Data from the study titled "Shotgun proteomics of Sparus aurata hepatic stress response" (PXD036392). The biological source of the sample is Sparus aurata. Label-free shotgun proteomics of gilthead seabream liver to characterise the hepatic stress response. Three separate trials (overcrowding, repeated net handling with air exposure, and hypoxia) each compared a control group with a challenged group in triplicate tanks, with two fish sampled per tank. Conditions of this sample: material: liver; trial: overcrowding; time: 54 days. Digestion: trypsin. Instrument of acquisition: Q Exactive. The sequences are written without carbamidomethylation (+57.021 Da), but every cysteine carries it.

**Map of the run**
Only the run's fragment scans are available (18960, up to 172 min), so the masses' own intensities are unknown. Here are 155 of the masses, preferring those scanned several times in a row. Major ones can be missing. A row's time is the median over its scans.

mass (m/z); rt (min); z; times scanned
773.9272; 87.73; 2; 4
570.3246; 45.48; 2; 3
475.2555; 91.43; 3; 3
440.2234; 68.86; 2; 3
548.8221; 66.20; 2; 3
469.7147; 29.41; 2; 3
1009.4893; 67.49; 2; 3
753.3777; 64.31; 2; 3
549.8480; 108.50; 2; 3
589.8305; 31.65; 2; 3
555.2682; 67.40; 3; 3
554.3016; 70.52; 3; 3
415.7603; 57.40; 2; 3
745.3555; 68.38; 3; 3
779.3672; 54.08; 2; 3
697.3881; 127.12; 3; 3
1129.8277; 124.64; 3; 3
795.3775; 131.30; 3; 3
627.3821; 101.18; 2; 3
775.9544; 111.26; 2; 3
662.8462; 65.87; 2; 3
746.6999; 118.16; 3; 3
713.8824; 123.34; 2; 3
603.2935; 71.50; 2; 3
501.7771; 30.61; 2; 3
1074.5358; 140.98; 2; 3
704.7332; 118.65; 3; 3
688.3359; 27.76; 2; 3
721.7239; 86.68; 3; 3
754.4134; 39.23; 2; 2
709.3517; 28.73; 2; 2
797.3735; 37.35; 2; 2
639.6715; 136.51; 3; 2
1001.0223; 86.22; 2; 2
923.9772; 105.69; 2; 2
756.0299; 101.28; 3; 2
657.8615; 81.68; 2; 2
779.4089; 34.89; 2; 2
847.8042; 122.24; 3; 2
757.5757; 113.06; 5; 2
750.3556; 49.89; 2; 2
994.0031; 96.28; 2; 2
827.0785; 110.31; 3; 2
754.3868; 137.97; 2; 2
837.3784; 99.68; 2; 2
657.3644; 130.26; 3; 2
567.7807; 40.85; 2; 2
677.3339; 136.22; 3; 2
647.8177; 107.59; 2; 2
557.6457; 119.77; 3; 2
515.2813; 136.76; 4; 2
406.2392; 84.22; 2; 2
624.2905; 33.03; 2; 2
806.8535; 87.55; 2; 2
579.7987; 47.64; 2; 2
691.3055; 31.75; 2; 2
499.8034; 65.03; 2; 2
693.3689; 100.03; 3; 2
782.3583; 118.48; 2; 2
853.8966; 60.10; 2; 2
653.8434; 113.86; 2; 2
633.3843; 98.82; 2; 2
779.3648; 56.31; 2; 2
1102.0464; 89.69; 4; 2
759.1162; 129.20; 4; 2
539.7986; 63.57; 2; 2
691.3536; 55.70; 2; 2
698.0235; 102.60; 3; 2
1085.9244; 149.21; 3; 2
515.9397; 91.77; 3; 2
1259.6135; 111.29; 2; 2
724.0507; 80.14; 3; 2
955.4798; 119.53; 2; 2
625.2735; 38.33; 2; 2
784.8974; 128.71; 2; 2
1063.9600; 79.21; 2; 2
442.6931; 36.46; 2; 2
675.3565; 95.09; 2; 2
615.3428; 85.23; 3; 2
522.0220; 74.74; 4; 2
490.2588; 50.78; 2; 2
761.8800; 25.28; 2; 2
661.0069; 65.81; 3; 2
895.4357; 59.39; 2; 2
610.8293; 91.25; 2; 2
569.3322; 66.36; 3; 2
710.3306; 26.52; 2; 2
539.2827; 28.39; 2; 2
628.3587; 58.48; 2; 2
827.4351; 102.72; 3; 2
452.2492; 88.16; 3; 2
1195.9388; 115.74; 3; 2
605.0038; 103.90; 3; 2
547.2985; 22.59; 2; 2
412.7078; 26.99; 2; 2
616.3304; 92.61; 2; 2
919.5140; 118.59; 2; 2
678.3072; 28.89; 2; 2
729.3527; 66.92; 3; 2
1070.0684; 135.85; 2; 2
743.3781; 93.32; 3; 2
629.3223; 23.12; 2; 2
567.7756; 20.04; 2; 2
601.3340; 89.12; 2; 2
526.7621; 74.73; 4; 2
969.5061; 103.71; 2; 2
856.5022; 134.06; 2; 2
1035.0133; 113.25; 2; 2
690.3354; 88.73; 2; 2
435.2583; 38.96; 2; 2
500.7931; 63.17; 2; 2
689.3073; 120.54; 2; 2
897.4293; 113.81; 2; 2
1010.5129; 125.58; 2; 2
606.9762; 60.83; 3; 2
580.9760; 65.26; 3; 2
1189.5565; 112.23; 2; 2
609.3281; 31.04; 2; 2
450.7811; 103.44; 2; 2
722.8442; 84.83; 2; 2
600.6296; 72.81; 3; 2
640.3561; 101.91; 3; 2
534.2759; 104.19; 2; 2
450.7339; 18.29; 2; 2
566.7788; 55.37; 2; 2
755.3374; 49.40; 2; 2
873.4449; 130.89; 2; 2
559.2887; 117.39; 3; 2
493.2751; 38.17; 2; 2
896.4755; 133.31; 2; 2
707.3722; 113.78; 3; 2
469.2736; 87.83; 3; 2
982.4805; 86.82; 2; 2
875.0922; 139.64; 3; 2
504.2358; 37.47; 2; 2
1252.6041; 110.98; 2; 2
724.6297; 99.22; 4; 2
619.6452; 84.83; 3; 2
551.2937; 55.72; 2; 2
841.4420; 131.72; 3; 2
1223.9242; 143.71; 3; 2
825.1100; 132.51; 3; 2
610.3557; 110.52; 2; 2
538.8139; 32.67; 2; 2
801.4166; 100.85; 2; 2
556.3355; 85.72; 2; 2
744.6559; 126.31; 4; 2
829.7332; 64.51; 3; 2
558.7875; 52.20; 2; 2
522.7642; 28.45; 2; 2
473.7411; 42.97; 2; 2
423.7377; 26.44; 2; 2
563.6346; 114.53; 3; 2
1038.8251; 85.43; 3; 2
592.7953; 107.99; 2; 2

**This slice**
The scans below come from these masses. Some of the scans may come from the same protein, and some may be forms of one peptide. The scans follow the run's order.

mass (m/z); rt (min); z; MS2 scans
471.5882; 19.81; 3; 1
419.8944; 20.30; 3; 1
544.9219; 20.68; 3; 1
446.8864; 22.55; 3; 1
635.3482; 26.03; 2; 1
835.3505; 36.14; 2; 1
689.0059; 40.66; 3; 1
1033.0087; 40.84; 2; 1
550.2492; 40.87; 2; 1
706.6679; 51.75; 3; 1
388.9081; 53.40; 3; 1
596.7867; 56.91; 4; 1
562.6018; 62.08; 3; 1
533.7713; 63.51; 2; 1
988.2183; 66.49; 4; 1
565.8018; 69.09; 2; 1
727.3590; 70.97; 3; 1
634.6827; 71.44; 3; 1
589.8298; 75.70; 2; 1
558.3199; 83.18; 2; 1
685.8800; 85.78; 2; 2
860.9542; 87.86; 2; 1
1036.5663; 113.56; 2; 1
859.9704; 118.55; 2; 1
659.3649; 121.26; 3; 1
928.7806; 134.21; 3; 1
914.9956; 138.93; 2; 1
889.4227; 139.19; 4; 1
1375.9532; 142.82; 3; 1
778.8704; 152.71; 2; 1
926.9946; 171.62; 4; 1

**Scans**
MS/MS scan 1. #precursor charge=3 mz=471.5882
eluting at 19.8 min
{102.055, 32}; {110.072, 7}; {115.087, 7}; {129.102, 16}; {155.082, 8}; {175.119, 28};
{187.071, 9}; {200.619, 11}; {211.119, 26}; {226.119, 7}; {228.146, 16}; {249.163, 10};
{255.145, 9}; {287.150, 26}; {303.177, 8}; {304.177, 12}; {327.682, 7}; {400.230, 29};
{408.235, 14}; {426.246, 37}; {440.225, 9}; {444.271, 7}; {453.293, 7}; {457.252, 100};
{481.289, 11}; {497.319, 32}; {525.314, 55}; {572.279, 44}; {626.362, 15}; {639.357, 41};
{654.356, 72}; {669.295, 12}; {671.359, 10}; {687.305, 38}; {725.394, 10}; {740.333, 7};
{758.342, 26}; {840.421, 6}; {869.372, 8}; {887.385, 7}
Candidates:
  TGASVQAATLSPGPR, about even
Peak assignments: y1 +R 175.12; y4 +PGP 426.25; y6 +LS 626.36; y2-NH3 255.15; y4-H2O 408.24

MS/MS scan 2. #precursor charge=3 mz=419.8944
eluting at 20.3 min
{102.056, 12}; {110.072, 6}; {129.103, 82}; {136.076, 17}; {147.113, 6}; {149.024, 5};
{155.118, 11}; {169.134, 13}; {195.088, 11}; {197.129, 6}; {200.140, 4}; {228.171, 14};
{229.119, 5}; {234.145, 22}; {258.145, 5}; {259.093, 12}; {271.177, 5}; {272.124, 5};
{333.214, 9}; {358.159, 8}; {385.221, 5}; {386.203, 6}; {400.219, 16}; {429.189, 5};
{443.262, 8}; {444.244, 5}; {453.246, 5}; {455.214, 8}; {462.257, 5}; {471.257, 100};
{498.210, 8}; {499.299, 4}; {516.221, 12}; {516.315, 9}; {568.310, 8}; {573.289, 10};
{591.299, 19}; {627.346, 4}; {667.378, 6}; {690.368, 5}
Candidates:
  KAEAAPVEEVKS, almost certain
Peak assignments: y2 +KS 234.15; y3 +V 333.21; y4 +E 462.26; y5 +E 591.30; y6 +V 690.37; b2 +KA 200.14; b4 +EA 400.22; b5 +A 471.26; b6 +P 568.31; b7 +V 667.38; y4-H2O 444.24; y5-H2O 573.29; b5-H2O 453.25; a5 443.26; int(PV-CO) 169.13; int(PV) 197.13; int(VK) 228.17; int(VE) 229.12; int(EE) 259.09; int(AEA) 272.12; int(VEE) 358.16; int(PVEE) 455.21; E immonium 102.06

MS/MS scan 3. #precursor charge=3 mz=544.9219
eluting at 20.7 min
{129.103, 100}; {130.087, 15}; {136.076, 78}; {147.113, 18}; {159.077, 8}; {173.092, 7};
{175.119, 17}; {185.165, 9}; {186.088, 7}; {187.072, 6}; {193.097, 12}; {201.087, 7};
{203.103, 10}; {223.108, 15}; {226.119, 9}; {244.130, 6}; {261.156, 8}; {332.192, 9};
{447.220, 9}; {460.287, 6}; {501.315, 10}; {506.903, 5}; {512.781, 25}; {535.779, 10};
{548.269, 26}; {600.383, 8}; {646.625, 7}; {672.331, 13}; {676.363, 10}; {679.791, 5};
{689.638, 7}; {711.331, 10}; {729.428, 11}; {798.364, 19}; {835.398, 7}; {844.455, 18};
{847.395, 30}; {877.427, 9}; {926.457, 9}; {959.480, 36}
Candidates:
  KTGQAEGYSYTDANK, almost certain
Peak assignments: y1 +K 147.11; y2 +N 261.16; y3 +A 332.19; y4 +D 447.22; y5 +T 548.27; y6 +Y 711.33; y7 +S 798.36; b7 672.33; b8 +Y 835.40; y1-H2O 129.10; y1-NH3 130.09; y2-NH3 244.13; Y immonium 136.08

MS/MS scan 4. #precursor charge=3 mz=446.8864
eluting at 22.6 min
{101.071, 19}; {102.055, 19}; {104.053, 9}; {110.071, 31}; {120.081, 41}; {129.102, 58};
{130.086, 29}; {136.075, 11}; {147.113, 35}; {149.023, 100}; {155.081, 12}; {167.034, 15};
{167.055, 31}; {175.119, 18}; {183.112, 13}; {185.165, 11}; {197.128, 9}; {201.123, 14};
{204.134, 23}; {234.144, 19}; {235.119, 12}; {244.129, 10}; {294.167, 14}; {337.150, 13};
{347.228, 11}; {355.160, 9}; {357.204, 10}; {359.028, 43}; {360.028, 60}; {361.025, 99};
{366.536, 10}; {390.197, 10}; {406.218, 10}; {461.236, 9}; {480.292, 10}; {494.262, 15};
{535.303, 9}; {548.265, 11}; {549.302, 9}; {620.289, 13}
Candidates:
  VFREMQSAGEGK, almost certain
Peak assignments: y1 +K 147.11; y2 +G 204.13; y4 +GE 390.20; y5 +A 461.24; y6 +S 548.27; y11^2 620.29; y1-H2O 129.10; y1-NH3 130.09; Q immonium 101.07; E immonium 102.06; M immonium 104.05; F immonium 120.08

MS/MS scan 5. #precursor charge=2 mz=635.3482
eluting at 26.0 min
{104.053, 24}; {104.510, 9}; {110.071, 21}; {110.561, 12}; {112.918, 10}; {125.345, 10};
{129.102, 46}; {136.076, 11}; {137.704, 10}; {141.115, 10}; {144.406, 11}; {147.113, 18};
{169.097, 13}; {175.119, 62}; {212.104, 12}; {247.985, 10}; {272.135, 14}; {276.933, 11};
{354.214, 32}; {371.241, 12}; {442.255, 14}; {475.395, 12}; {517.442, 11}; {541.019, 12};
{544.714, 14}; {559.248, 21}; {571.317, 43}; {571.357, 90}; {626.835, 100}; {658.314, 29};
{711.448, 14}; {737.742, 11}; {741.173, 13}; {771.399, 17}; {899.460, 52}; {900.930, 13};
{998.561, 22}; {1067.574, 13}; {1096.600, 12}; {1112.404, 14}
Candidates:
  RDSAEVIQPVR, almost certain
Peak assignments: y1 +R 175.12; y3 +PV 371.24; y6 +VIQ 711.45; y9 +SAE 998.56; b2 +RD 272.14; b5 +SAE 559.25; b6 +V 658.31; b7 +I 771.40; b8 +Q 899.46; y3-NH3 354.21; p-NH3^2 626.84

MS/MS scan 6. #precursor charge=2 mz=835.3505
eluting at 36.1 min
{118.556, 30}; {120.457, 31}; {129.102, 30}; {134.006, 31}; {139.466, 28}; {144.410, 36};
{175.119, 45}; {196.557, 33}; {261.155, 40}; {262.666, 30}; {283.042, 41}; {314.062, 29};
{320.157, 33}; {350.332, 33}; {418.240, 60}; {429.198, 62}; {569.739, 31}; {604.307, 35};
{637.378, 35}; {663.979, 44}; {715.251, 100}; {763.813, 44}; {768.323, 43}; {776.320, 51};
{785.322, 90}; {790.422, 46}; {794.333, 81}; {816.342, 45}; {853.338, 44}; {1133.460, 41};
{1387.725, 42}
Candidates: not identified

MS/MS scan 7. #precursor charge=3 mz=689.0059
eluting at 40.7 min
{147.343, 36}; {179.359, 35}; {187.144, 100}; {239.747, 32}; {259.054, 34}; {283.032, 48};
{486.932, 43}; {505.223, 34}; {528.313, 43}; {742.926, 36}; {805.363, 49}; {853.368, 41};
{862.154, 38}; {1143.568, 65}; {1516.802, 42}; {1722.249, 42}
Candidates:
  TLTGEEYKPVAAAGATGGEDK, about even
Peak assignments: y5 505.22; y9 805.36; y13 1143.57; a2 187.14

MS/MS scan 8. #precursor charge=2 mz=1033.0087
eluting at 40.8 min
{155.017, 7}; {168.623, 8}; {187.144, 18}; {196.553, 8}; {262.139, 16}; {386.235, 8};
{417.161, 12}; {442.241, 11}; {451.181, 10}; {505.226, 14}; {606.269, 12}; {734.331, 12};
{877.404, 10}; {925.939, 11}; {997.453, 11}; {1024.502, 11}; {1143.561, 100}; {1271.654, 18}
Candidates:
  TLTGEEYKPVAAAGATGGEDK, highly likely
Peak assignments: y2 +DK 262.14; y5 +GGE 505.23; y6 +T 606.27; y8 +GA 734.33; y13 1143.56; y14 +K 1271.65; y19^2 925.94; a2 187.14; int(TGEE) 417.16

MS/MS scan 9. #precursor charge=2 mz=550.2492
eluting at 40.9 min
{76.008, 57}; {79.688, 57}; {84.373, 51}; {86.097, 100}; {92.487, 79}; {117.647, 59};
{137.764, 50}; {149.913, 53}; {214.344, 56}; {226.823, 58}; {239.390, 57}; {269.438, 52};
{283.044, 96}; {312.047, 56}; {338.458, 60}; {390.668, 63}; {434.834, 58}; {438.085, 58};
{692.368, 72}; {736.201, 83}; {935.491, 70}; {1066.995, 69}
Candidates:
  EMM(ox)SYVPAR, about even
  EM(ox)MSYVPAR, less likely
Peak assignments for the leading candidate: y6 692.37

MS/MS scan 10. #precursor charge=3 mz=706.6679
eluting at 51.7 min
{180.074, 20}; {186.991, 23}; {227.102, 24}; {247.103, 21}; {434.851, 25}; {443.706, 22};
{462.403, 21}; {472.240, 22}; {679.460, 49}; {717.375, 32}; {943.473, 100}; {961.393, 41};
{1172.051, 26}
Candidates:
  AMDEKQEELTPEEQLAEK, about even
Peak assignments: y6 717.38; y8 +PE 943.47; y8^2 472.24; b8 961.39; int(PE) 227.10

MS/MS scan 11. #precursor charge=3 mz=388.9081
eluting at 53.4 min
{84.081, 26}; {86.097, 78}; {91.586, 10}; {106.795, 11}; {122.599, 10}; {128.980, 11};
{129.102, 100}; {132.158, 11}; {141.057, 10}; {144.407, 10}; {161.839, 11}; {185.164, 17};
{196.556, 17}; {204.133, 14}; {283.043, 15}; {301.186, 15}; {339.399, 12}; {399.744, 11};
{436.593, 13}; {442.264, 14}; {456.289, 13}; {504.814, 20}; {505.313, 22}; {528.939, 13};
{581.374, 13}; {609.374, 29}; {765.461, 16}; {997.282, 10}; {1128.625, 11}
Candidates:
  GVPIRLEVGPK, almost certain
Peak assignments: y3 +GPK 301.19; y7^2 399.74; y8^2 +I 456.29; y9^2 +P 504.81; b7 765.46; a2 129.10; int(PIRLE) 609.37; K-NH3 immonium 84.08; L/I immonium 86.10; y9^2 iso1 505.31

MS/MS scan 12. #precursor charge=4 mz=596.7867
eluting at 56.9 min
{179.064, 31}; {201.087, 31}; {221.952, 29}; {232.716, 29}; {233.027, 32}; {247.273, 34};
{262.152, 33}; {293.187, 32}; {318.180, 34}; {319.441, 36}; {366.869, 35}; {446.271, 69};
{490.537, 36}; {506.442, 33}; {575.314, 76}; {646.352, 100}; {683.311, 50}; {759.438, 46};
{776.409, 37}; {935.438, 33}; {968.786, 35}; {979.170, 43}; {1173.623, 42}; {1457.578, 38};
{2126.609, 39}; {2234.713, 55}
Candidates:
  ATPGSERHEQTGNMELAEALSR, highly likely
Peak assignments: y2 +SR 262.15; y4 +AL 446.27; y5 +E 575.31; y6 +A 646.35; y7 +L 759.44; b13^2 683.31

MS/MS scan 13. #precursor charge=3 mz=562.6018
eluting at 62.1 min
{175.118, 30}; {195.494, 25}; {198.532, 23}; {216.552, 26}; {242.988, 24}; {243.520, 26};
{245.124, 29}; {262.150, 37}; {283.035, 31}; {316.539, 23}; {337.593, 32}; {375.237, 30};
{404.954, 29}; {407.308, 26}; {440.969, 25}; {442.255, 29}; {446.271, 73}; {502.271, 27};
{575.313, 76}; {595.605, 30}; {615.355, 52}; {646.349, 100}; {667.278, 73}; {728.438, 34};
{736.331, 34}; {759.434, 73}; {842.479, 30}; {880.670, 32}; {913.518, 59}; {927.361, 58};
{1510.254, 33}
Relative to scan 12, this peptide measures about 698.33 Da lighter. Recurring here: that scan's y2, y4, y5, y6 and y7.
Candidates:
  HEQTGNMELAEALSR, almost certain
Peak assignments: y1 +R 175.12; y2 +S 262.15; y3 +L 375.24; y4 +A 446.27; y5 +E 575.31; y6 +A 646.35; y7 +L 759.43; b6 667.28; b8 +ME 927.36; y2-NH3 245.12

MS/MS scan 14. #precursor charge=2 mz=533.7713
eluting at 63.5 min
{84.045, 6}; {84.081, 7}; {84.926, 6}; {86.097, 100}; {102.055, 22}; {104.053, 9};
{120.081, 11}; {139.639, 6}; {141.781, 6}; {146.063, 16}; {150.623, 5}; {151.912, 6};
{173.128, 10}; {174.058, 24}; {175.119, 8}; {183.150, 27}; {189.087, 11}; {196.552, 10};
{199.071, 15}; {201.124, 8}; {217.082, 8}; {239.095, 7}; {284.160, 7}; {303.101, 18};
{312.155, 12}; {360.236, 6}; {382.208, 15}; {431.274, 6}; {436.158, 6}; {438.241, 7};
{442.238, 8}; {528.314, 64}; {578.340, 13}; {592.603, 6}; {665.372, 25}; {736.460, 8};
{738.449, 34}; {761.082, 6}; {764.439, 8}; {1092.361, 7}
Candidates:
  (ac)-MEVSFAGKR, almost certain
Peak assignments: y1 +R 175.12; y3 +GK 360.24; y4 +A 431.27; y5 +F 578.34; y6 +S 665.37; y7 +V 764.44; b1 +(ac)-M 174.06; b2 +E 303.10; y8-H2O^2 438.24; a1 146.06; E-H2O immonium 84.05; K-NH3 immonium 84.08; E immonium 102.06; M immonium 104.05; F immonium 120.08

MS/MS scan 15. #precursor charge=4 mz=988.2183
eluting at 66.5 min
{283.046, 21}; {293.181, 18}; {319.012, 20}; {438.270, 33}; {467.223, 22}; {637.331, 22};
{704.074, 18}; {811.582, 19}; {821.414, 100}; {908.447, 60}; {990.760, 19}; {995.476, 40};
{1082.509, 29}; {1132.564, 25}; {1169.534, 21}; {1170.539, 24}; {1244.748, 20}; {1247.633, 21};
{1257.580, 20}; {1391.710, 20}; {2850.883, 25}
Candidates:
  LTGQDYKPGTAPPISSSSAPSTTTSSSSSSSSSPSGLYER, about even
Peak assignments: y3 +YER 467.22; y5 +GL 637.33; y7 +PS 821.41; y8 +S 908.45; y9 +S 995.48; y10 +S 1082.51; y11 +S 1169.53; b11 1132.56; y11 iso1 1170.54

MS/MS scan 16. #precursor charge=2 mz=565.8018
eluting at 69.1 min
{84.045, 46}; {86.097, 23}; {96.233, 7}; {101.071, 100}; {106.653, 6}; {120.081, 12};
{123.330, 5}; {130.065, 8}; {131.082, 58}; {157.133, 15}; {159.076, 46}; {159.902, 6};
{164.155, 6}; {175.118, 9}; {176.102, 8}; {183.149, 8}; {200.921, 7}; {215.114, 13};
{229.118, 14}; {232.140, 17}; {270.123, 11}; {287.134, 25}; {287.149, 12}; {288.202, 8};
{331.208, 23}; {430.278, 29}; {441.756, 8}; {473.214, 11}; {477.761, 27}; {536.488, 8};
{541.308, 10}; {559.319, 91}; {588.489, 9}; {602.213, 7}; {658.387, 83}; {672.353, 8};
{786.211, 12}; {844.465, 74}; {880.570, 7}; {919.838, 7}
Candidates:
  SAQWVEVVGR, almost certain
Peak assignments: y1 +R 175.12; y2 +G 232.14; y3 +V 331.21; y4 +V 430.28; y5 +E 559.32; y6 +V 658.39; y7 +W 844.47; b2 +SA 159.08; b3 +Q 287.13; b4 +W 473.21; y2-NH3 215.11; y5-H2O 541.31; y8-H2O^2 477.76; a2 131.08; int(VE) 229.12; E-H2O immonium 84.05; Q immonium 101.07

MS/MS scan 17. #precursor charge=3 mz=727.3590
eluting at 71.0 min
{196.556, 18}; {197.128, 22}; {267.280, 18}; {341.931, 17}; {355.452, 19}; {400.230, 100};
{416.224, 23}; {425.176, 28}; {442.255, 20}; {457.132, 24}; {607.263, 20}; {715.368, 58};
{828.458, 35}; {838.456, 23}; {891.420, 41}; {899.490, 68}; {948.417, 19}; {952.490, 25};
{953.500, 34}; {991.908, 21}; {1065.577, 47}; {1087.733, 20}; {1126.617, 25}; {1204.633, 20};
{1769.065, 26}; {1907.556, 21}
Candidates:
  RAPVIWDNIHANDYDPQR, about even
Peak assignments: y3 +PQR 400.23; b7 838.46; b8 +N 952.49; b9 +I 1065.58

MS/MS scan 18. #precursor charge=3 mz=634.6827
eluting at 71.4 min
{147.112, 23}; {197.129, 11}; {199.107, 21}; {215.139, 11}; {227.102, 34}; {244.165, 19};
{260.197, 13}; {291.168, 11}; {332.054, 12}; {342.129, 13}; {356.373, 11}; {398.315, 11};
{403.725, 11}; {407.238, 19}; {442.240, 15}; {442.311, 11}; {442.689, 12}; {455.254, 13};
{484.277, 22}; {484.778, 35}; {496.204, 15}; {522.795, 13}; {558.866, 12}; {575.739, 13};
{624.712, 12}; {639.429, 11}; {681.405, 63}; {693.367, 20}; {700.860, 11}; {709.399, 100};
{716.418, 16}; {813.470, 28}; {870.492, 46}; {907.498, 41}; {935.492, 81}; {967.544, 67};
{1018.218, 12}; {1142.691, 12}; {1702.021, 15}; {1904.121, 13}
Candidates:
  LENRPVPEPGPDEVLLK, almost certain
Peak assignments: y1 +K 147.11; y2 +L 260.20; y6 716.42; y7 +P 813.47; y7^2 407.24; y8 +G 870.49; y9 +P 967.54; y9^2 484.28; b6 709.40; b7^2 +P 403.73; b8 +E 935.49; a2 215.14; a6 681.41; a8 907.50; int(PV) 197.13; int(PE-CO) 199.11; int(PE) 227.10; int(PDE) 342.13; int(PGPDE) 496.20

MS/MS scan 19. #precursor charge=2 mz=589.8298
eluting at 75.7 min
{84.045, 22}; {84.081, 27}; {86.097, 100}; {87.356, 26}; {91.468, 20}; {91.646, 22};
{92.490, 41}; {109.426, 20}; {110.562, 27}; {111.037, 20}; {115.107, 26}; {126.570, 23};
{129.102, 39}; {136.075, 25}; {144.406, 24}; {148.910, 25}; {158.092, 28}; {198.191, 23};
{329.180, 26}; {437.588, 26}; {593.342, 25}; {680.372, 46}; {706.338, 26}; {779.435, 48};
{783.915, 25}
Candidates:
  LTNAVSGFTLR, highly likely
Peak assignments: y5 593.34; y6 +S 680.37; y7 +V 779.44; b3 +LTN 329.18; y1-NH3 158.09; L/I immonium 86.10

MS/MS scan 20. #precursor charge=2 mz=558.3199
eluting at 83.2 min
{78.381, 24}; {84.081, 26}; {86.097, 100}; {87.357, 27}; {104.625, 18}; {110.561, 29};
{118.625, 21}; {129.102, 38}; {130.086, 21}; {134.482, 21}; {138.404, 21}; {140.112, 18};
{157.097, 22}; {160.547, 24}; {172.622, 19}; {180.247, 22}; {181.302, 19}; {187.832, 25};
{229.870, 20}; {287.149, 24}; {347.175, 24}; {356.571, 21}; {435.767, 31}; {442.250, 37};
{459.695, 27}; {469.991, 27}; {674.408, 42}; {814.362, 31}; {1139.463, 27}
Candidates:
  HVPIQVSHAK, about even
Peak assignments: y4 442.25; b6 674.41; y1-H2O 129.10; y1-NH3 130.09; K-NH3 immonium 84.08; L/I immonium 86.10

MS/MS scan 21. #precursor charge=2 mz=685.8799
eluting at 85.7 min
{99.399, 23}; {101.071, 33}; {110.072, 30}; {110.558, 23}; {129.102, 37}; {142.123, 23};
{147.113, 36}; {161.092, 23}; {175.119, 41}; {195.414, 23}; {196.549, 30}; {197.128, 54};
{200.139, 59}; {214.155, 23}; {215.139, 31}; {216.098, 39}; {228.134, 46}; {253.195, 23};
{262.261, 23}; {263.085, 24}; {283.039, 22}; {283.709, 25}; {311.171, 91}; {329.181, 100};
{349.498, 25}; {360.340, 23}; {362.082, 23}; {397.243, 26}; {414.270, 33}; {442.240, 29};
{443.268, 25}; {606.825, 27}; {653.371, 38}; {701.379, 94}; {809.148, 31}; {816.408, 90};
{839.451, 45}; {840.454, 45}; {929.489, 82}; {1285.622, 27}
Candidates:
  LTNILDGGPELTK, almost certain
Peak assignments: y1 +K 147.11; y7 701.38; y8 +D 816.41; y9 +L 929.49; b2 +LT 215.14; b3 +N 329.18; y1-H2O 129.10; b2-H2O 197.13; b3-H2O 311.17

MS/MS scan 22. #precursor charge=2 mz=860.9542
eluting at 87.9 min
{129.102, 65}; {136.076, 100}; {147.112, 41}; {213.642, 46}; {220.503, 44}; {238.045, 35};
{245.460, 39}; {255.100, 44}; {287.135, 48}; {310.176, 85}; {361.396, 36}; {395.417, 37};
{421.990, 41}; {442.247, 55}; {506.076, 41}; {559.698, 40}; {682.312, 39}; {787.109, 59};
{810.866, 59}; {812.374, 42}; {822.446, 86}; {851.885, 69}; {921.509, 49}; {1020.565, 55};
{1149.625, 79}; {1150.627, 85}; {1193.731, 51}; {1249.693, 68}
Relative to scan 16, the neutral mass is about 590.30 Da heavier. The peaks in common include that scan's b3. Shifted by that mass: scan 16's y2 to 822.45 (y7 here), y3 to 921.51 (y8 here), y5 to 1149.63 (y10 here).
Candidates:
  SAQWVEVVGRDAIYK, almost certain
Peak assignments: y1 +K 147.11; y2 +Y 310.18; y7 822.45; y8 +V 921.51; y10 +EV 1149.63; b3 +SAQ 287.14; y1-H2O 129.10; Y immonium 136.08; y10 iso1 1150.63

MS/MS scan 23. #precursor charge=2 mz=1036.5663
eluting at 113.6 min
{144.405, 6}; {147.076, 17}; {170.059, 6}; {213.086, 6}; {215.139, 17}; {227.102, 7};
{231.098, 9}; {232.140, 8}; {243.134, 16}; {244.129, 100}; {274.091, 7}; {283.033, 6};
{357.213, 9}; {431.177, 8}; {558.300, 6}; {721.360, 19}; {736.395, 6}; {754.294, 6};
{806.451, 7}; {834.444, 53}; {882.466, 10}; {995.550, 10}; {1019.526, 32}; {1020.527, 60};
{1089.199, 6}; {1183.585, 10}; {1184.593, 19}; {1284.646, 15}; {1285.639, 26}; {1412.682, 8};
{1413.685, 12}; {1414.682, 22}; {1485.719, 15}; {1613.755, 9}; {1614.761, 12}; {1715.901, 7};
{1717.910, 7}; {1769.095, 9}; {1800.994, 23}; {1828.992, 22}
Candidates:
  SRNVTYLPSGQGTLLQLPQ, highly likely
Peak assignments: y1 +Q 147.08; y2 +P 244.13; y3 +L 357.21; b5 558.30; b6 +Y 721.36; b7 +L 834.44; b16 1715.90; b17 +L 1828.99; y2-NH3 227.10; a7 806.45; a17 1800.99

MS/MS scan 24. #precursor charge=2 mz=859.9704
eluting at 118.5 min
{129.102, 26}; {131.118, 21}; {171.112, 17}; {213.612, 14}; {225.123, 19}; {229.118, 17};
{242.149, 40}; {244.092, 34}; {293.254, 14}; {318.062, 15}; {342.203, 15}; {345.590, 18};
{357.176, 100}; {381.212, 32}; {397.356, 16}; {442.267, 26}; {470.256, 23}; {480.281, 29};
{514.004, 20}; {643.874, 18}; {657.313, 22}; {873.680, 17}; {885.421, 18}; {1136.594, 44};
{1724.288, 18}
Candidates:
  IQDLIDSNQVLVFSK, highly likely
Peak assignments: y3 +FSK 381.21; y4 +V 480.28; y10 1136.59; b2 +IQ 242.15; b3 +D 357.18; b4 +L 470.26; y1-H2O 129.10; b2-NH3 225.12; a4 442.27; int(DL) 229.12; int(QD) 244.09; int(DLI) 342.20

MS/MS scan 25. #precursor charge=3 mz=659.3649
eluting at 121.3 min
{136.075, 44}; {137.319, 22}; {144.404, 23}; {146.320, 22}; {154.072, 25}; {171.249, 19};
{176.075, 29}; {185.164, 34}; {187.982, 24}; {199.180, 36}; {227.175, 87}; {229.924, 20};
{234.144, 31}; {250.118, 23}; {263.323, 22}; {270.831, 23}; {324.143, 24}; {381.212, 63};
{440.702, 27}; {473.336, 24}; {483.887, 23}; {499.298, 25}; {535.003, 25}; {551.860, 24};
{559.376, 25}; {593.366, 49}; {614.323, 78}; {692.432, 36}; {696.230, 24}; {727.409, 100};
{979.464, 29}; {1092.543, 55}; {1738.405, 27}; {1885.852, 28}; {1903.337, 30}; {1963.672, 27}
Relative to scan 24, this peptide measures about 257.15 Da heavier. Shared peaks include that scan's y3. Shifted by that mass: that scan's b2 to 499.30 (b4 here), b3 to 614.32 (b5 here), b4 to 727.41 (b6 here).
Candidates:
  TRIQDLIDSNQVLVFSK, highly likely
Peak assignments: y2 +SK 234.14; y3 +F 381.21; y5 +LV 593.37; y6 +V 692.43; b4 499.30; b5 +D 614.32; b6 +L 727.41

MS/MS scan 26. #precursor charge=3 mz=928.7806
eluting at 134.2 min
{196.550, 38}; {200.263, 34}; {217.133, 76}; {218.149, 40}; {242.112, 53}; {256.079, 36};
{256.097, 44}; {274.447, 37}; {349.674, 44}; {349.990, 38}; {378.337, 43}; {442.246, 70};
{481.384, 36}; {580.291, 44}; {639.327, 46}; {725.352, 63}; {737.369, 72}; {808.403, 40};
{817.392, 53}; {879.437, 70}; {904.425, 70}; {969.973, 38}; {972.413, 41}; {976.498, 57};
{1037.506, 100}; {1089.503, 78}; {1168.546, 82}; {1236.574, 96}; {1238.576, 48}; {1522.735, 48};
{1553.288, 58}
Candidates: unidentified

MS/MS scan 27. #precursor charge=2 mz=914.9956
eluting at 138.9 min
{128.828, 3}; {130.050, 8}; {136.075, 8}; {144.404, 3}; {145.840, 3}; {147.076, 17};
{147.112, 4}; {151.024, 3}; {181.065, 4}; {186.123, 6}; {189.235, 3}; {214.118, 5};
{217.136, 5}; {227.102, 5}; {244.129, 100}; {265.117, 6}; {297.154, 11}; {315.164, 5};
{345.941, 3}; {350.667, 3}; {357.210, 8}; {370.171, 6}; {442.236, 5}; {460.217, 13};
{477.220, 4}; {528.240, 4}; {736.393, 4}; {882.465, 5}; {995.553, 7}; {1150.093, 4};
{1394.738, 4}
Against scan 23, the neutral mass is about 243.14 Da lighter. The peaks in common include scan 23's y1, y2 and y3. Moved by the same mass: scan 23's b5 to 315.16 (b3 here).
Candidates:
  NVTYLPSGQGTLLQLPQ, highly likely
Peak assignments: y1 +Q 147.08; y2 +P 244.13; y3 +L 357.21; b2 +NV 214.12; b3 +T 315.16; y1-NH3 130.05; y2-NH3 227.10; b3-H2O 297.15; b4-H2O 460.22; a2 186.12; int(TY) 265.12; int(PSGQ) 370.17; int(PSGQGT) 528.24; Y immonium 136.08

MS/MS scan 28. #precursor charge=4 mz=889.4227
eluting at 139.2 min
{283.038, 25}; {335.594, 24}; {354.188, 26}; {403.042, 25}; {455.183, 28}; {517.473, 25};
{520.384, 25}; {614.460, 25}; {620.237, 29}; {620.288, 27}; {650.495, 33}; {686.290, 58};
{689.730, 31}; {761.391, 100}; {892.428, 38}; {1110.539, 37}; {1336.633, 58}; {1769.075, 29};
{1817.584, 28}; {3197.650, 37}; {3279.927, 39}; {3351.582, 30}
Candidates:
  SAHEFNPENFLDEKGEFVKPEAFMPFSTGPR, about even
Peak assignments: y7 761.39; y8 +M 892.43; y10 +AF 1110.54; y11^2 +E 620.29; y12 +P 1336.63; b6 686.29; int(NPEN) 455.18

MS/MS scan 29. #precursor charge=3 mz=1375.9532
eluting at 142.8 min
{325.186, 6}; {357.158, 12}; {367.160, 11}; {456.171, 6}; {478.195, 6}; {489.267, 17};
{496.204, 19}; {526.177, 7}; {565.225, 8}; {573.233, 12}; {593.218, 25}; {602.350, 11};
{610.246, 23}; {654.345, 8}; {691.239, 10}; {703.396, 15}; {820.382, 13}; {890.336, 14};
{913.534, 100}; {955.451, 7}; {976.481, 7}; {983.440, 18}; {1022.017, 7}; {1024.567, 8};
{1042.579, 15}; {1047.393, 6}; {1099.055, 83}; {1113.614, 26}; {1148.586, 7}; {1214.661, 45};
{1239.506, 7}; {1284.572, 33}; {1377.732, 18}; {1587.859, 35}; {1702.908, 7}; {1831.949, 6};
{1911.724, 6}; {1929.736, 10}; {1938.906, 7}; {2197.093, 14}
Candidates:
  ESSEEEPMQTDMGESYVPGPDENPLYTAEPLTLNDLK, highly likely
Peak assignments: y4 489.27; y5 +L 602.35; y6 +T 703.40; y8 +PL 913.53; y9 +E 1042.58; y10 +A 1113.61; y11 +T 1214.66; y12 +Y 1377.73; y14 +PL 1587.86; y18^2 1022.02; y20 +PG 2197.09; y20^2 1099.06; y21^2 +V 1148.59; b6 691.24; b9 +PMQ 1047.39; b17 1929.74; y9-H2O 1024.57; b17-H2O 1911.72; int(NPL) 325.19; int(PMQ) 357.16; int(PGPD) 367.16; int(PDEN) 456.17; int(PGPDE) 496.20; int(PMQTD) 573.23; int(PGPDEN) 610.25; int(PLTLND) 654.35

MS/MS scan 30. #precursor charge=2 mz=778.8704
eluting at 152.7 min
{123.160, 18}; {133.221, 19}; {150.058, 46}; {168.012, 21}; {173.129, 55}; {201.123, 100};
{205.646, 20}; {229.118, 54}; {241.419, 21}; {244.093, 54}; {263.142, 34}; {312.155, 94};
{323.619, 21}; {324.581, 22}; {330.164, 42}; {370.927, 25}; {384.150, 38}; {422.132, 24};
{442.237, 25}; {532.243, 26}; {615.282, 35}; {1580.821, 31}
Candidates:
  DITMATFIDQASLM, highly likely
Peak assignments: y1 +M 150.06; y2 +L 263.14; b2 +DI 229.12; b3 +T 330.16; b5 +MA 532.24; b3-H2O 312.16; b6-H2O 615.28; a2 201.12; int(DQ) 244.09

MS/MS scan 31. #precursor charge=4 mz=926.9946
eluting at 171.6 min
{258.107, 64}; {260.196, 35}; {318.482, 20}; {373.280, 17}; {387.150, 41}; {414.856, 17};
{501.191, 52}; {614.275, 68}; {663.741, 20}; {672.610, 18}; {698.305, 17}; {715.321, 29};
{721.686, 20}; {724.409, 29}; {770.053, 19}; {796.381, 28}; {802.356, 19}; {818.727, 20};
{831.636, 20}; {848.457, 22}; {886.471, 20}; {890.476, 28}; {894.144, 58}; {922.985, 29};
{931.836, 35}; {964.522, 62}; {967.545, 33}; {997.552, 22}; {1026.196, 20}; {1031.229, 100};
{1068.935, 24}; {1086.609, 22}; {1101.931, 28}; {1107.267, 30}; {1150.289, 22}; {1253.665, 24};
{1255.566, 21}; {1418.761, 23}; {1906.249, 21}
Candidates:
  (ac)-SQENLTVVLHAQGDLRLENRPVPEPGPDEVLLK, highly likely
Peak assignments: y2 +LK 260.20; y3 +L 373.28; y9 967.55; y19^3 724.41; y26^3 964.52; y27^3 +V 997.55; y28^3 +T 1031.23; y29^3 +L 1068.94; b2 +(ac)-SQ 258.11; b3 +E 387.15; b4 +N 501.19; b5 +L 614.28; b6 +T 715.32; y16-NH3^2 886.47; b6-NH3 698.31; b7-H2O 796.38

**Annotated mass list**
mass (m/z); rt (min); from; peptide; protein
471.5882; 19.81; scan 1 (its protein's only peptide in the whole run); TGASVQAATLSPGPR (uncertain); ARHGAP10, if the peptide is right (rests on one peptide)
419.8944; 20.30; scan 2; KAEAAPVEEVKS; OCIAD2
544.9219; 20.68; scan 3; KTGQAEGYSYTDANK; CYCS
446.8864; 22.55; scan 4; VFREMQSAGEGK; ogal
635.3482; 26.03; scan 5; RDSAEVIQPVR; CRYM
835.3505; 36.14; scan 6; unknown; -
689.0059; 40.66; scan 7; TLTGEEYKPVAAAGATGGEDK (uncertain); EPRS1, if the peptide is right
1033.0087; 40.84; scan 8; TLTGEEYKPVAAAGATGGEDK; EPRS1
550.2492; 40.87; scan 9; EMM(ox)SYVPAR (uncertain); High mobility group-T protein-like (A0A671YGC2), if the peptide is right
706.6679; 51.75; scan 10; AMDEKQEELTPEEQLAEK (uncertain); EIF3J, if the peptide is right
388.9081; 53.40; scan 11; GVPIRLEVGPK; EPRS1
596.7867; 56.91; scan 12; ATPGSERHEQTGNMELAEALSR; DDOST
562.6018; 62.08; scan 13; HEQTGNMELAEALSR; DDOST
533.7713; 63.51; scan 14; (ac)-MEVSFAGKR; DCXR
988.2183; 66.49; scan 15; LTGQDYKPGTAPPISSSSAPSTTTSSSSSSSSSPSGLYER (uncertain); EPRS1, if the peptide is right
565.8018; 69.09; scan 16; SAQWVEVVGR; PCBD1
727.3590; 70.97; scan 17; RAPVIWDNIHANDYDPQR (uncertain); ogal, if the peptide is right
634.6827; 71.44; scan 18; LENRPVPEPGPDEVLLK; SORD
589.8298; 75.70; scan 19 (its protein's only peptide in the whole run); LTNAVSGFTLR; Apple domain-containing protein (A0A671U235) (rests on one peptide)
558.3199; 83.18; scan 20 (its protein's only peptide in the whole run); HVPIQVSHAK (uncertain); Obscurin, cytoskeletal calmodulin and titin-interacting RhoGEF b (A0A671TWM1), if the peptide is right (rests on one peptide)
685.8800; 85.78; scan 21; LTNILDGGPELTK; ACOX1
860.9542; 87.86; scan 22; SAQWVEVVGRDAIYK; PCBD1
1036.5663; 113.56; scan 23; SRNVTYLPSGQGTLLQLPQ; PHB1
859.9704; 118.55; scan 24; IQDLIDSNQVLVFSK; TXNRD3
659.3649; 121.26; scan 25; TRIQDLIDSNQVLVFSK; TXNRD3
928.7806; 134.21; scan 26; unknown; -
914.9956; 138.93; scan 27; NVTYLPSGQGTLLQLPQ; PHB1
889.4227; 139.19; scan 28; SAHEFNPENFLDEKGEFVKPEAFMPFSTGPR (uncertain); Cytochrome P450, family 2, subfamily X, polypeptide 9 (A0A671VJ39), if the peptide is right
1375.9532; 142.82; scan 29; ESSEEEPMQTDMGESYVPGPDENPLYTAEPLTLNDLK; ogal
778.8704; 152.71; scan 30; DITMATFIDQASLM; PCBD1
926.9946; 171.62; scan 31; (ac)-SQENLTVVLHAQGDLRLENRPVPEPGPDEVLLK; SORD

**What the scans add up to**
- Scans 4 and 29: 2 peptides of protein O-GlcNAcase (ogal, A0A671TJV9). These scans cover residues 343-379 and 542-553 of its 694 residues. Scan 17 may belong here too.
- Scans 8 and 11: 2 peptides of Bifunctional glutamate/proline--tRNA ligase (EPRS1, A0A671YUF6). These scans cover residues 1108-1128 and 1525-1535 of its 1675 residues. Scans 7 and 15 may belong here too.
- Scans 12 and 13: 2 peptides of Dolichyl-diphosphooligosaccharide--protein glycosyltransferase 48 kDa subunit (DDOST, A0A671URB6). These scans cover residues 286-307 of its 466 residues.
- Scans 16, 22 and 30: 3 peptides of Pterin-4-alpha-carbinolamine dehydratase (PCBD1, A0A671XME6). These scans cover residues 25-39 and 92-105 of its 105 residues.
- Scans 18 and 31: 2 peptides of Sorbitol dehydrogenase (SORD, A0A671VAM2). These scans cover residues 2-34 of its 354 residues.
- Scans 23 and 27: 2 peptides of Prohibitin (PHB1, A0A671W5R5). These scans cover residues 253-271 of its 271 residues.
- Scans 24 and 25: 2 peptides of thioredoxin-disulfide reductase (NADPH) (TXNRD3, A0A671UZH0). These scans cover residues 29-45 of its 608 residues.